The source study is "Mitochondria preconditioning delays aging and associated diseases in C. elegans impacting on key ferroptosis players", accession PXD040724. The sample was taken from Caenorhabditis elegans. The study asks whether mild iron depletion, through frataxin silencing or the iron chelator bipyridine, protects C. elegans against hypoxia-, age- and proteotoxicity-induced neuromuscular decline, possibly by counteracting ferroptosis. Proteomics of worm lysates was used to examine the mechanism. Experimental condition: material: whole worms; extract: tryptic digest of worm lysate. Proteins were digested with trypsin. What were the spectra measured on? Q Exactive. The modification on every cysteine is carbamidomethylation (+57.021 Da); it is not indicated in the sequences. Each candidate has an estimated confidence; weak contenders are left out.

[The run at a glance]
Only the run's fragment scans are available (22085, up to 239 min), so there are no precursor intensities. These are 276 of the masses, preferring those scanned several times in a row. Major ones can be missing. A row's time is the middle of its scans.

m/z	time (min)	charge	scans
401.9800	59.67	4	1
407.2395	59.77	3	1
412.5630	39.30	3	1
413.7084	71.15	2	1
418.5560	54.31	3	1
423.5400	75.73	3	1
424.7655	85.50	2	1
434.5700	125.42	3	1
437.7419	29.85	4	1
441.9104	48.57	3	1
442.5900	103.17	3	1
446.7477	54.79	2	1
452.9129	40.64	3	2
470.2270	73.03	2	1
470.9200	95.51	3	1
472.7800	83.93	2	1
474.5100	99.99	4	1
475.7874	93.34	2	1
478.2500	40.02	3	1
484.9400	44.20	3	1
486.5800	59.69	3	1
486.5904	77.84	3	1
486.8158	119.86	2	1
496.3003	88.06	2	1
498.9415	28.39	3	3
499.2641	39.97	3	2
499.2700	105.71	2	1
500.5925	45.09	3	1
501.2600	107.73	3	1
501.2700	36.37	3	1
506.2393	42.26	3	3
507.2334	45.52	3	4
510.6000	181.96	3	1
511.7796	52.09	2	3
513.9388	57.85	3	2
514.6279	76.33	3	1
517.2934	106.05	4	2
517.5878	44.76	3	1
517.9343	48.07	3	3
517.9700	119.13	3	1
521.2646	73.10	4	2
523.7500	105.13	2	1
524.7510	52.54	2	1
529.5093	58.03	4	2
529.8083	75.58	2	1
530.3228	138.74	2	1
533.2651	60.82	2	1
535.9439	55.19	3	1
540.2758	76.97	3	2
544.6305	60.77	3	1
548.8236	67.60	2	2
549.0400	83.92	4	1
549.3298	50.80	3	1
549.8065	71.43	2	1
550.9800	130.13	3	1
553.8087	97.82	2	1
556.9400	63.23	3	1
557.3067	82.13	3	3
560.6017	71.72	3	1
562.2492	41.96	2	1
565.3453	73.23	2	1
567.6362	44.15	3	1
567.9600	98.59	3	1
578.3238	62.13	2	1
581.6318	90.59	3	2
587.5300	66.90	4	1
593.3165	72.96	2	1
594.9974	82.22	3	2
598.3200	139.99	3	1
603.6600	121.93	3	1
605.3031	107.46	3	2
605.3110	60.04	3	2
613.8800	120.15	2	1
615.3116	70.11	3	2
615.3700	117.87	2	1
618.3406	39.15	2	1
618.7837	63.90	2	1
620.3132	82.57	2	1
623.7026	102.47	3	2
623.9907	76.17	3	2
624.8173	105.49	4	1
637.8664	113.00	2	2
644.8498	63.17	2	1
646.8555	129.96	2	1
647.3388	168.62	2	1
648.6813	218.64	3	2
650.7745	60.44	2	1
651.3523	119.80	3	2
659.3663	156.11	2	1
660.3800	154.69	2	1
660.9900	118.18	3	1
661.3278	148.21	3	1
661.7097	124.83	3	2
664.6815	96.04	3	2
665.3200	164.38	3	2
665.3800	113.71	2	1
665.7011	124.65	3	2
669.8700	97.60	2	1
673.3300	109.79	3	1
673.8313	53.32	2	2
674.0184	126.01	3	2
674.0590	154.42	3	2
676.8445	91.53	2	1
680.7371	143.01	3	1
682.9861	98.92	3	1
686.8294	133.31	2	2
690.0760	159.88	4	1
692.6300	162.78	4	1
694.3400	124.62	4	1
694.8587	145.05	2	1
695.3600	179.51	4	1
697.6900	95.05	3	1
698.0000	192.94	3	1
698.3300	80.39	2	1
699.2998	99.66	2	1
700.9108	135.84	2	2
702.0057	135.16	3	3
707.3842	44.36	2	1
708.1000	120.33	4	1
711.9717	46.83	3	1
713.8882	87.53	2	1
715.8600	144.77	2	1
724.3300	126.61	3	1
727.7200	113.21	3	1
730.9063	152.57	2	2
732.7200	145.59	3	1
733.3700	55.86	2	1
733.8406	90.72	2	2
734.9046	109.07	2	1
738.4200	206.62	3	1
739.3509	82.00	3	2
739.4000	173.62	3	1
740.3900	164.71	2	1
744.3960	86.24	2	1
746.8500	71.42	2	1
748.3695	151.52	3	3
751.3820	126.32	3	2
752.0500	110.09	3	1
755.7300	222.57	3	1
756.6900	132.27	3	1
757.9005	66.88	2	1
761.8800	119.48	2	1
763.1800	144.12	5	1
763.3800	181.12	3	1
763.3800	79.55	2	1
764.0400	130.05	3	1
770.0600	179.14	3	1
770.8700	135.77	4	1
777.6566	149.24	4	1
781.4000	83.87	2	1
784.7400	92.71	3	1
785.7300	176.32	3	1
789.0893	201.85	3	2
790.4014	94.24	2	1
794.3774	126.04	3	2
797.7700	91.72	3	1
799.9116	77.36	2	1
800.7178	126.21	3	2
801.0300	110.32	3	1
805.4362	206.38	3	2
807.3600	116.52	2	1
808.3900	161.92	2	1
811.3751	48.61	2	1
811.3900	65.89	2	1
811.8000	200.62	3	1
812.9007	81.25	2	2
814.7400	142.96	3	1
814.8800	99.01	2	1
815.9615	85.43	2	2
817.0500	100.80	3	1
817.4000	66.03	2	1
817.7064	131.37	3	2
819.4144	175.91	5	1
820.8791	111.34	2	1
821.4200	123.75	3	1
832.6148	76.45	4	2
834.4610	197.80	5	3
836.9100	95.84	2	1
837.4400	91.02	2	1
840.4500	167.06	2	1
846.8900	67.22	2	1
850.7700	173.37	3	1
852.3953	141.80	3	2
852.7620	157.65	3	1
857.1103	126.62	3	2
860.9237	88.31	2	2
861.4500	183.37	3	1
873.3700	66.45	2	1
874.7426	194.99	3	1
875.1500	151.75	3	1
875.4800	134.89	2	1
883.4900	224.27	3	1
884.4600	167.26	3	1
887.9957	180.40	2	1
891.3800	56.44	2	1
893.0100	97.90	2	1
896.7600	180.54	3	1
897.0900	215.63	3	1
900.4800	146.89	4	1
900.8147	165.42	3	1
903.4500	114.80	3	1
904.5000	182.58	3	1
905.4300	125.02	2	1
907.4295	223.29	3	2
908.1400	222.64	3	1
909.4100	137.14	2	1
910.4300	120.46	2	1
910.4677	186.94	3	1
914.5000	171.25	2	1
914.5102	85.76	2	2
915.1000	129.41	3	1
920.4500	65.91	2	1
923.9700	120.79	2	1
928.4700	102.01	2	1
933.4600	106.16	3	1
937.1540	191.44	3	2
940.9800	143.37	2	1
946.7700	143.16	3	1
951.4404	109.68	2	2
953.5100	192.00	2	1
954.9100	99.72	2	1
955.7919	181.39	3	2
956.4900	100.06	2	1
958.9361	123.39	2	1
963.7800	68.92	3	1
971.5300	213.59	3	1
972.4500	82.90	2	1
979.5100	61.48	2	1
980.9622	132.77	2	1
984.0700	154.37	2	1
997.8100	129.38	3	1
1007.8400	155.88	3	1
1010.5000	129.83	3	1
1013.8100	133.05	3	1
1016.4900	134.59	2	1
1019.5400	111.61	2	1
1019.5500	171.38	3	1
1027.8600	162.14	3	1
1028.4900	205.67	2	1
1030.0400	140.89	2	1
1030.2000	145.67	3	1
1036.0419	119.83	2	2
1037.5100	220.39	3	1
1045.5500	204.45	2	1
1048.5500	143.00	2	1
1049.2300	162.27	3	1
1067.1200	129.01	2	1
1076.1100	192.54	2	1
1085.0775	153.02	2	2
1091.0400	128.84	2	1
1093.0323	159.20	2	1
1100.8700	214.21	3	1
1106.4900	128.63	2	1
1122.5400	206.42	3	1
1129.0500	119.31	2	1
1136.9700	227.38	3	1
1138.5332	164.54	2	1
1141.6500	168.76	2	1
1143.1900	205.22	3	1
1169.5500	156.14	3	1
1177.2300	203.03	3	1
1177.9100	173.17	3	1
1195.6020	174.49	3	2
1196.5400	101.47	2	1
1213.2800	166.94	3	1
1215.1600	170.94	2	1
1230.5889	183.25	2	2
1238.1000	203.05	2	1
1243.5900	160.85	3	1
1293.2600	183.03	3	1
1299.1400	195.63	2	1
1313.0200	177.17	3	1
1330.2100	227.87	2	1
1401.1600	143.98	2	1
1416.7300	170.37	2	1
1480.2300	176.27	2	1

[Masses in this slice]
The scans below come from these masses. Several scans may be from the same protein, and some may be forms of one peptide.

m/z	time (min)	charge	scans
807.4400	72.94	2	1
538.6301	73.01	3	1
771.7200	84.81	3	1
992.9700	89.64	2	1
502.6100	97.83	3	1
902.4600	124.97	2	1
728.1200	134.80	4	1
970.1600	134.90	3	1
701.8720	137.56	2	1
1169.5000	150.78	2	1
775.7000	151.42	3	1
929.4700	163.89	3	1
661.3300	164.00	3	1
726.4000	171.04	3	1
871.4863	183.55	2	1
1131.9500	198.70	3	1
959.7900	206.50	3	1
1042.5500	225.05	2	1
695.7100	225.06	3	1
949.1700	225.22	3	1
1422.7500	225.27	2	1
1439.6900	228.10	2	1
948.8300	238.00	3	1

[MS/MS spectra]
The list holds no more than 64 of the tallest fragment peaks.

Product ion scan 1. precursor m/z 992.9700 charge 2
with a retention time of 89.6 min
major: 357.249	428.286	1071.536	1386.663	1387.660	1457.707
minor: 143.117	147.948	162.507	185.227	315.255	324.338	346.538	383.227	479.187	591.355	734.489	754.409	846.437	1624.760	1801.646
Sequences that fit:
- GINDQASNNGPYYYAPIK: probable
Protein: Cystatin cpi-2 (cpi-2, G5ECM9)
What each peak is:
357.249 y3
428.286 y4
1071.536 y9
1386.663 y12
1457.707 y13
591.355 y5
754.409 y6
143.117 a2

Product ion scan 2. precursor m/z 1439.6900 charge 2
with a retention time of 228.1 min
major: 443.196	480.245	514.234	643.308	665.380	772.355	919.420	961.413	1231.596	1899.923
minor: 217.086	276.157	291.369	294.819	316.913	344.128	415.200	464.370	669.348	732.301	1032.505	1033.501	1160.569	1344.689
Sequences that fit:
- QTMVAMSQTPEESLLAQLFEYGFEK isolated at M+1: favoured
- Q[+0.9840]TMVAMSQTPEESLLAQLFEYGFEK: outside chance
Protein: Puromycin-sensitive aminopeptidase (pam-1, Q4TT88)
What each peak is, assuming the first:
514.234 b5-NH3
443.196 b4-NH3
961.413 b9-NH3
1899.923 y16
1231.596 y10
480.245 y4
772.355 y6
643.308 y5
919.420 y7
732.301 b7-NH3
1344.689 y11
1160.569 y9
1033.501 y8+i
1032.505 y8
344.128 b3-NH3
669.348 PEESLL internal
276.157 y2

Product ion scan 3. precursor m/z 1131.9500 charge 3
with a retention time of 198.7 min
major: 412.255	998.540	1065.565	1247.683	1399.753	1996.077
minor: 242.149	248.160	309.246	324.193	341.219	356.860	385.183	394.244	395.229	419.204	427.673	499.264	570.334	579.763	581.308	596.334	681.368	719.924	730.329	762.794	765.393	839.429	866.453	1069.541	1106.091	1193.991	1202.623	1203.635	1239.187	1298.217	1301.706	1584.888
Sequences that fit:
- QLVAWTTTPWTLPSNLALVVHPDMLYVVTK: probable
Protein: Isoleucine--tRNA ligase, cytoplasmic (iars-1, Q21926)
What each peak is:
1065.565 y9
1996.077 y18
998.540 b9
412.255 b4
1301.706 y11
1584.888 y14
581.308 b5-NH3
395.229 b4-NH3
394.244 b4-H2O
242.149 b2
1203.635 y10+i
324.193 b3-NH3
1202.623 y10
681.368 b6-H2O
341.219 b3
248.160 y2

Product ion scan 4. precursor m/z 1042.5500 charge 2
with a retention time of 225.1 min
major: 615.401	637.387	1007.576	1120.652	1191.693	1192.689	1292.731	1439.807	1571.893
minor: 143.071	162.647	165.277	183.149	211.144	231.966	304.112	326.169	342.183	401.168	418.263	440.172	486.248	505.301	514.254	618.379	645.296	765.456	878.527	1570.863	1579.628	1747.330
Sequences that fit:
- TSDPLMFTALELFISGTLK: secure
Protein: COP9/Signalosome and eIF3 complex-shared subunit 1 (cif-1, Q94261)
What each peak is:
1439.807 y13
1292.731 y12
1007.576 y9
1120.652 y10
1192.689 y11+i
1191.693 y11
1570.863 y14
342.183 PLM internal
505.301 y5
211.144 PL internal
645.296 b6
514.254 b5
878.527 y8
326.169 DPL internal
618.379 y6
183.149 PL-CO internal
765.456 y7
401.168 b4
418.263 y4
304.112 b3

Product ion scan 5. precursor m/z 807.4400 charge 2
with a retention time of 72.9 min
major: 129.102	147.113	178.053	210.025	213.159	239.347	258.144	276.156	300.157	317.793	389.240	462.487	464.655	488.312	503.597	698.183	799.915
Sequences that fit:
- LGELKNDNLEVIEK: probable
Protein: Isoleucine--tRNA ligase, cytoplasmic (iars-1, Q21926)
What each peak is:
300.157 b3
129.102 y1-H2O
147.113 y1
488.312 y4
389.240 y3
276.156 y2
258.144 y2-H2O

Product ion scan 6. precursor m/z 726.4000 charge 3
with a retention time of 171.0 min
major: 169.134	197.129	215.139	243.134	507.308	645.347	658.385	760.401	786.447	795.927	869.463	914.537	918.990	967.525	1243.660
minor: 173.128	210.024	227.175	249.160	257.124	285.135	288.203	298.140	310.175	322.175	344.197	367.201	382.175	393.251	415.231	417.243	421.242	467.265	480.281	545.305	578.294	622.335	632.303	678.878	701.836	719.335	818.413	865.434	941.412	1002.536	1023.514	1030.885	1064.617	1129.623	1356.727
Sequences that fit:
- ELPVFAYIDDVKQLQELR isolated at M+1: secure
Protein: COP9/Signalosome and eIF3 complex-shared subunit 1 (cif-1, Q94261)
What each peak is:
869.463 y14^2
169.134 PV-CO internal
197.129 PV internal
215.139 a2
760.401 y12^2
795.927 y13^2
967.525 y16^2
786.447 y6
1243.660 y10
645.347 y16^3
243.134 b2
507.308 y8^2
914.537 y7
918.990 y15^2
658.385 y5
288.203 y2
344.197 PVF internal
678.878 y11^2
545.305 y4
382.175 FAY internal
417.243 y3
622.335 y10^2
415.231 PVFA internal
578.294 PVFAY internal
322.175 b3-H2O
421.242 b4-H2O

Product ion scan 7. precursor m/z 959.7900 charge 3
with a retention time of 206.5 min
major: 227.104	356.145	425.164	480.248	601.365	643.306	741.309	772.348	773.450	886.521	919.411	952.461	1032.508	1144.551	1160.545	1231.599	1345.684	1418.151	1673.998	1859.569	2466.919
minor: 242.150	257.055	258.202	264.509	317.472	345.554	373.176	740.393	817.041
Sequences that fit:
- QTMVAMSQTPEESLLAQLFEYGFEK: probable
Protein: Puromycin-sensitive aminopeptidase (pam-1, Q4TT88)
What each peak is:
919.411 y7
1231.599 y10
772.348 y6
480.248 y4
356.145 PEE internal
643.306 y5
1032.508 y8
1160.545 y9

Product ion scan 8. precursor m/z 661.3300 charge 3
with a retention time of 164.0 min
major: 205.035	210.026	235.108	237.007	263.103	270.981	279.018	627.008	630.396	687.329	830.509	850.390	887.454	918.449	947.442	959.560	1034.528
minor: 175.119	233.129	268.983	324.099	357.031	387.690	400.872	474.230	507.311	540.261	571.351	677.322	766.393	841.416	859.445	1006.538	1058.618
Sequences that fit:
- DLRYEPLFPYFAYMR isolated at M+1: secure
Protein: Isoleucine--tRNA ligase, cytoplasmic (iars-1, Q21926)
What each peak is:
947.442 y7
687.329 y5
887.454 b7
1034.528 b8
850.390 y6
677.322 b5
540.261 y4
175.119 y1
1006.538 a8
474.230 y7^2
387.690 b6^2

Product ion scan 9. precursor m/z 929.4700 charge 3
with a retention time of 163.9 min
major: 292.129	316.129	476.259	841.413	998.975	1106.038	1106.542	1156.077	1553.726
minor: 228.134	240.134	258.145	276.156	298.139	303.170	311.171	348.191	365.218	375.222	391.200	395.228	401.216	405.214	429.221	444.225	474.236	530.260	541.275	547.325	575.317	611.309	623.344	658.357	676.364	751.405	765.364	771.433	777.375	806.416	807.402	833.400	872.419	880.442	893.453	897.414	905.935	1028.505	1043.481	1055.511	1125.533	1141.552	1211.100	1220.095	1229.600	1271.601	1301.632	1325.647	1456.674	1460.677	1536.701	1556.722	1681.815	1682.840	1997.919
Sequences that fit:
- ALYQVTIWEKPWENFEQFTVEK isolated at M+1: secure
Protein: Cystatin cpi-2 (cpi-2, G5ECM9)
What each peak is:
1553.726 y12
292.129 YQ internal
1106.542 y17^2+i
998.975 y15^2
1106.038 y17^2
841.413 y13^2
316.129 WE internal
1141.552 y9
348.191 b3
880.442 y7
1055.511 y16^2
1211.100 y19-NH3^2
905.935 y14^2
623.344 y5
575.317 b5
258.145 y2-H2O
228.134 QV internal
658.357 b6-H2O
276.156 y2
444.225 WEK internal
777.375 y12^2
391.200 YQV internal
375.222 y3
751.405 y6
1456.674 y11
771.433 b7-H2O
303.170 y5-H2O^2
1681.815 y13
405.214 LYQ internal
530.260 TIWE internal
1536.701 y12-NH3
676.364 b6
897.414 y14-NH3^2
401.216 TIW internal
547.325 a5
541.275 WEKP internal

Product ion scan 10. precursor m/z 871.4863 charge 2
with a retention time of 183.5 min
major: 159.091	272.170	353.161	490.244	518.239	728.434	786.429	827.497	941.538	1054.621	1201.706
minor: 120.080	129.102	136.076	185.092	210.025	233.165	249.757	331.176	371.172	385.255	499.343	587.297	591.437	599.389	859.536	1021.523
Sequences that fit:
- AVPSWFINVETLIPR: secure
Protein: Isoleucine--tRNA ligase, cytoplasmic (iars-1, Q21926)
What each peak is:
941.538 y8
1054.621 y9
272.170 y2
728.434 y6
1201.706 y10
159.091 immonium W
353.161 PSW-H2O internal
786.429 y13^2
518.239 PSWF internal
827.497 y7
120.080 immonium F
371.172 PSW internal
185.092 PS internal
599.389 y5
385.255 y3

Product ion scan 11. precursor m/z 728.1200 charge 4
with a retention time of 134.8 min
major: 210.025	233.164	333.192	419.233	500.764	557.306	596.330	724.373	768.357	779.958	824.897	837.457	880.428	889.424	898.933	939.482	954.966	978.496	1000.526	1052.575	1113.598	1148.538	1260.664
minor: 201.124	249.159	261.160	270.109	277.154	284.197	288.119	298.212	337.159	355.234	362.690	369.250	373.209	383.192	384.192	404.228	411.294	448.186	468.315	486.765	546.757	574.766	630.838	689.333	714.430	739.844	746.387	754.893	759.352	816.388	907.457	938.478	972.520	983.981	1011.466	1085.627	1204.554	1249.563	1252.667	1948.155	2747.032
Sequences that fit:
- VRPQDQLYLFLGTGATHMGQQYAWK isolated at M+1: secure
Protein: Puromycin-sensitive aminopeptidase (pam-1, Q4TT88)
What each peak is:
768.357 y14^2
1000.526 b8
837.457 b7
500.764 b8^2
1113.598 b9
824.897 y15^2
724.373 b6
880.428 y7
419.233 b7^2
233.164 LF-CO internal
557.306 b9^2
333.192 y2
889.424 y16-H2O^2
1148.538 y9
1260.664 b10
954.966 y17^2
739.844 y13^2
1011.466 y8
630.838 b10^2
1249.563 y10
574.766 y9^2
972.520 a8
759.352 y14-H2O^2
261.160 LF internal
816.388 y15-NH3^2
362.690 b6^2
404.228 y3
277.154 LY internal
249.159 LY-CO internal

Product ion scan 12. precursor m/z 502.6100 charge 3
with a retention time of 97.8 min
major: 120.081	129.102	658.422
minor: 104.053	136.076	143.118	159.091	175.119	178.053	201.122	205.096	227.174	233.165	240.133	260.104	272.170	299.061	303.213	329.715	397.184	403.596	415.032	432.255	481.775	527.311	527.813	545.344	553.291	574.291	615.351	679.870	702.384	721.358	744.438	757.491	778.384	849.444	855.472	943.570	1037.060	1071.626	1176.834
Sequences that fit:
- FGTEQWVLLEKR: secure
Protein: COP9/Signalosome and eIF3 complex-shared subunit 1 (cif-1, Q94261)
What each peak is:
120.081 immonium F
658.422 y5
159.091 immonium W
757.491 y6
943.570 y7
545.344 y4
303.213 y2
175.119 y1
205.096 b2
432.255 y3
679.870 y11^2
227.174 LL internal
1071.626 y8
329.715 y5^2
527.311 y8-H2O^2

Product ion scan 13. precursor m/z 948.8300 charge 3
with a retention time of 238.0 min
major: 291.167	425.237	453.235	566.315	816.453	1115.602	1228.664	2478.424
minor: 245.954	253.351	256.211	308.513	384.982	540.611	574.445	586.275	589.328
Sequences that fit:
- QLDILADETLEEFVIDAIQVNAISGK: uncertain
Protein: COP9/Signalosome and eIF3 complex-shared subunit 1 (cif-1, Q94261), if the peptide is right
What each peak is:
453.235 b4-NH3
1115.602 y11
566.315 b5-NH3
816.453 y8
291.167 y3
589.328 y6

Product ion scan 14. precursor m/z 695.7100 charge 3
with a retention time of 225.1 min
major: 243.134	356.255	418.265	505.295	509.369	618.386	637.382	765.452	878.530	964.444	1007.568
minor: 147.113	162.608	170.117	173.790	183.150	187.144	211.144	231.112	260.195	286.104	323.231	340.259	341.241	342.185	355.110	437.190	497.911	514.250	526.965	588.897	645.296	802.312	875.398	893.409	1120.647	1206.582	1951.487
Sequences that fit:
- TSDPLMFTALELFISGTLK isolated at M+1: secure
Protein: COP9/Signalosome and eIF3 complex-shared subunit 1 (cif-1, Q94261)
What each peak is:
765.452 y7
1007.568 y9
618.386 y6
505.295 y5
878.530 y8
418.265 y4
243.134 LE internal
964.444 b9
342.185 PLM internal
645.296 b6
514.250 b5
893.409 b8
211.144 PL internal
260.195 y2
1206.582 b11
875.398 b8-H2O
1120.647 y10
183.150 PL-CO internal
286.104 b3-H2O
147.113 y1

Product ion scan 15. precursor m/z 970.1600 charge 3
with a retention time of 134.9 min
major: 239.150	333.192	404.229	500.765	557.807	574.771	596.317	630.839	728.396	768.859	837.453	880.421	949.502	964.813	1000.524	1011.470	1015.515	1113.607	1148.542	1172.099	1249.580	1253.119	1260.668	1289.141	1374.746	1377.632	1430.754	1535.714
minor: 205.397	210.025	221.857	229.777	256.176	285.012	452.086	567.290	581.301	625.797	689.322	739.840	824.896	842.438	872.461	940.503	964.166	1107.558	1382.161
Sequences that fit:
- VRPQDQLYLFLGTGATHMGQQYAWK: secure
Protein: Puromycin-sensitive aminopeptidase (pam-1, Q4TT88)
What each peak is:
1113.607 b9
1260.668 b10
880.421 y7
333.192 y2
1535.714 y14
837.453 b7
1011.470 y8
1148.542 y9
500.765 b8^2
1000.524 b8
596.317 b5
404.229 y3
574.771 y9^2
630.839 b10^2
1253.119 b22^2
239.150 b2-NH3
1430.754 b12
1377.632 y12
949.502 b17^2
1249.580 y10
964.166 precursor-H2O^3
824.896 y15^2
689.322 y12^2
1107.558 b20^2
872.461 b16-NH3^2
940.503 b17-H2O^2
739.840 y13^2
256.176 b2
567.290 y4

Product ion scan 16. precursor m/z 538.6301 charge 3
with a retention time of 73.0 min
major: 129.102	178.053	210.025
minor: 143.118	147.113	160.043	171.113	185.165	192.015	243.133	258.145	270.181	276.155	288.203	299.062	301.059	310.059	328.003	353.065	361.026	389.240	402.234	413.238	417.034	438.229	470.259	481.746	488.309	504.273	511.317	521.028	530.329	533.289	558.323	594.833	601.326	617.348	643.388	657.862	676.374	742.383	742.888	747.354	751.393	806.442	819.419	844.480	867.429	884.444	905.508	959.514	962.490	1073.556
Same neutral mass as scan 5, at another charge and at about the same time. Shared peaks include that scan's y1, y2, y3 and y4.
Sequences that fit:
- LGELKNDNLEVIEK: secure
Protein: Isoleucine--tRNA ligase, cytoplasmic (iars-1, Q21926)
What each peak is:
129.102 y1-H2O
171.113 b2
147.113 y1
617.348 y5
389.240 y3
143.118 a2
276.155 y2
488.309 y4
258.145 y2-H2O
1073.556 y9
657.862 y11^2
884.444 b8
742.888 y13-NH3^2+i
742.383 y13-NH3^2
601.326 y10^2
867.429 b8-NH3
959.514 y8
413.238 b4
844.480 y7

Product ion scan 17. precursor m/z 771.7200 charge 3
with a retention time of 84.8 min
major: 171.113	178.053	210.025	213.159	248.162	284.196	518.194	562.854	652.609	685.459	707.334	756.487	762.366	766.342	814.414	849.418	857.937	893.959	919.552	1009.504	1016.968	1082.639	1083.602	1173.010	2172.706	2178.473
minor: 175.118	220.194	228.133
Compared with scan 1, this peptide measures about 328.21 Da heavier. Moved by the same mass: scan 1's y3 to 685.459 (y6 here), y4 to 756.487 (y7 here), y5 to 919.552 (y8 here), y6 to 1082.639 (y9 here).
Sequences that fit:
- GINDQASNNGPYYYAPIKVTK: probable
Protein: Cystatin cpi-2 (cpi-2, G5ECM9)
What each peak is:
685.459 y6
857.937 y15^2
919.552 y8
849.418 y15-NH3^2
756.487 y7
171.113 b2
1082.639 y9
814.414 y14^2
248.162 y2

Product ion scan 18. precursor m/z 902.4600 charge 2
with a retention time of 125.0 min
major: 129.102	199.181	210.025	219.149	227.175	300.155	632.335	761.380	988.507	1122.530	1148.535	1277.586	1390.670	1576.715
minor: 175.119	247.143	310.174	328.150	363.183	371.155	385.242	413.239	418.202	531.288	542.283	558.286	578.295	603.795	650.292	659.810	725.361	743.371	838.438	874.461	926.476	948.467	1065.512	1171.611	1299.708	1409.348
Sequences that fit:
- LIGELECNLETLQDR isolated at M+1: secure
Protein: COP9/Signalosome and eIF3 complex-shared subunit 1 (cif-1, Q94261)
What each peak is:
1148.535 y9
199.181 a2
1277.586 y10
300.155 IGE internal
227.175 b2
1576.715 y13
988.507 y8
632.335 y5
761.380 y6
1390.670 y11
418.202 y3
413.239 b4
531.288 y4
175.119 y1
874.461 y7
743.371 y6-H2O
385.242 a4

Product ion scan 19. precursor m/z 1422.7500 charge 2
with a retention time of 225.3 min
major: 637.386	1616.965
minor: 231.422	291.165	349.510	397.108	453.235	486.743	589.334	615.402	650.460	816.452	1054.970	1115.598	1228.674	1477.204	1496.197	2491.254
Sequences that fit:
- QLDILADETLEEFVIDAIQVNAISGK: uncertain
Protein: COP9/Signalosome and eIF3 complex-shared subunit 1 (cif-1, Q94261), if the peptide is right
What each peak is:
816.452 y8
1115.598 y11
1228.674 y12
589.334 y6
453.235 b4-NH3
291.165 y3

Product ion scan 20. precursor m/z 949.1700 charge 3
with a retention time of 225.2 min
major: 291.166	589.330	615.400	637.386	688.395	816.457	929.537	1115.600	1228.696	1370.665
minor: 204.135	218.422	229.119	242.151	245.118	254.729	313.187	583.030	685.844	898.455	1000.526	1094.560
Sequences that fit:
- QLDILADETLEEFVIDAIQVNAISGK isolated at M+1: probable
Protein: COP9/Signalosome and eIF3 complex-shared subunit 1 (cif-1, Q94261)
What each peak is:
291.166 y3
589.330 y6
1115.600 y11
816.457 y8
688.395 y7
1228.696 y12
929.537 y9
1370.665 b12
898.455 b8
1094.560 b10-H2O
242.151 b2
204.135 y2
229.119 LD internal
313.187 AIQ internal

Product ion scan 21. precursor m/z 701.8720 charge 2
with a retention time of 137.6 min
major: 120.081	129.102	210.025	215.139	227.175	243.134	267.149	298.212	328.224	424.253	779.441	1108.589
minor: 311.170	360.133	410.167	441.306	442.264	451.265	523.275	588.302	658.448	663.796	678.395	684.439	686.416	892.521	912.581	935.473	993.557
Sequences that fit:
- FFDTLTNIYIR: secure
Protein: Isoleucine--tRNA ligase, cytoplasmic (iars-1, Q21926)
What each peak is:
120.081 immonium F
267.149 a2
779.441 y6
215.139 TL internal
1108.589 y9
442.264 LTNI internal
993.557 y8
892.521 y7
451.265 y3
678.395 y5
410.167 b3

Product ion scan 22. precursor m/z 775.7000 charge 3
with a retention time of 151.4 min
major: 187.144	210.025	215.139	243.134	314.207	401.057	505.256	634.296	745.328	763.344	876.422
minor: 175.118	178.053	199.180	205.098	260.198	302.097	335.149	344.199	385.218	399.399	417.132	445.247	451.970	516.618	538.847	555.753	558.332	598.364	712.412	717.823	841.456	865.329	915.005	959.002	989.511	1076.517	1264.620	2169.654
Sequences that fit:
- TIVMIDTTEDESLIEEGLCR isolated at M+1: secure
Protein: Isoleucine--tRNA ligase, cytoplasmic (iars-1, Q21926)
What each peak is:
763.344 y6
876.422 y7
215.139 b2
505.256 y4
187.144 a2
634.296 y5
314.207 b3
243.134 IE internal
745.328 y6-H2O
989.511 y8
558.332 b5
445.247 b4
335.149 y2
175.118 y1
344.199 IVM internal

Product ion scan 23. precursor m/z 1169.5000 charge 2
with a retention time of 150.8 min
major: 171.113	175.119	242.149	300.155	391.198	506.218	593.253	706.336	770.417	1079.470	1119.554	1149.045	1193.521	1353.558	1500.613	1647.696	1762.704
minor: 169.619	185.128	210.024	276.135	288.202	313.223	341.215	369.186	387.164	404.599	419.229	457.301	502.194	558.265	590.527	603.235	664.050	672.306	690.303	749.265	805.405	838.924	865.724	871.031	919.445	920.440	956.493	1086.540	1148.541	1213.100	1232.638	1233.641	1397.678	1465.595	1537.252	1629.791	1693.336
Sequences that fit:
- AVEFQDFFCNCNVLSDTDR isolated at M+1: secure
Protein: Puromycin-sensitive aminopeptidase (pam-1, Q4TT88)
What each peak is:
593.253 y5
706.336 y6
1500.613 y12
1353.558 y11
391.198 y3
300.155 b3
1762.704 y14
1193.521 y10
1079.470 y9
506.218 y4
1647.696 y13
175.119 y1
171.113 b2
805.405 y7
690.303 b6
919.445 y8
276.135 FQ internal
558.265 b5-NH3
672.306 b6-H2O

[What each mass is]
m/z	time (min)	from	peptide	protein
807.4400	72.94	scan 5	LGELKNDNLEVIEK	iars-1
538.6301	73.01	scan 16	LGELKNDNLEVIEK	iars-1
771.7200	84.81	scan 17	GINDQASNNGPYYYAPIKVTK	cpi-2
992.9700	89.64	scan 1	GINDQASNNGPYYYAPIK	cpi-2
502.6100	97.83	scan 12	FGTEQWVLLEKR	cif-1
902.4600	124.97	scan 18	LIGELECNLETLQDR isolated at M+1	cif-1
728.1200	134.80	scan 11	VRPQDQLYLFLGTGATHMGQQYAWK isolated at M+1	pam-1
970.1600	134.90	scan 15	VRPQDQLYLFLGTGATHMGQQYAWK	pam-1
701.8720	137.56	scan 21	FFDTLTNIYIR	iars-1
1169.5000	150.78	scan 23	AVEFQDFFCNCNVLSDTDR isolated at M+1	pam-1
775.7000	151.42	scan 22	TIVMIDTTEDESLIEEGLCR isolated at M+1	iars-1
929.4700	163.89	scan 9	ALYQVTIWEKPWENFEQFTVEK isolated at M+1	cpi-2
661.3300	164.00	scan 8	DLRYEPLFPYFAYMR isolated at M+1	iars-1
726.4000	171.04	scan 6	ELPVFAYIDDVKQLQELR isolated at M+1	cif-1
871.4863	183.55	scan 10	AVPSWFINVETLIPR	iars-1
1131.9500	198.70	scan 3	QLVAWTTTPWTLPSNLALVVHPDMLYVVTK	iars-1
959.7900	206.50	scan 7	QTMVAMSQTPEESLLAQLFEYGFEK	pam-1
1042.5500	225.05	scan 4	TSDPLMFTALELFISGTLK	cif-1
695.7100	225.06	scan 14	TSDPLMFTALELFISGTLK isolated at M+1	cif-1
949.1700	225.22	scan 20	QLDILADETLEEFVIDAIQVNAISGK isolated at M+1	cif-1
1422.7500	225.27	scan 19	QLDILADETLEEFVIDAIQVNAISGK (uncertain)	cif-1, if the peptide is right
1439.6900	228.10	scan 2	QTMVAMSQTPEESLLAQLFEYGFEK isolated at M+1 (uncertain)	pam-1
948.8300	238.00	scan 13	QLDILADETLEEFVIDAIQVNAISGK (uncertain)	cif-1, if the peptide is right

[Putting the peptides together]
- Scans 1, 9 and 17: 3 peptides of Cystatin cpi-2 (cpi-2, G5ECM9). These scans cover residues 46-66 and 112-133 of its 143 residues.
- Scans 2, 7, 11, 15 and 23: 3 peptides of Puromycin-sensitive aminopeptidase (pam-1, Q4TT88). These scans cover residues 804-828, 831-855 and 893-911 of its 948 residues.
- Scans 3, 5, 8, 10, 16, 21 and 22: 6 peptides of Isoleucine--tRNA ligase, cytoplasmic (iars-1, Q21926). These scans cover residues 221-250, 265-278, 286-300, 412-426, 725-735 and 961-980 of its 1141 residues.
- Scans 4, 6, 12, 14, 18 and 20: 5 peptides of COP9/Signalosome and eIF3 complex-shared subunit 1 (cif-1, Q94261). These scans cover residues 6-23, 144-158, 242-260, 311-336 and 354-365 of its 390 residues. Scans 13 and 19 may belong here too.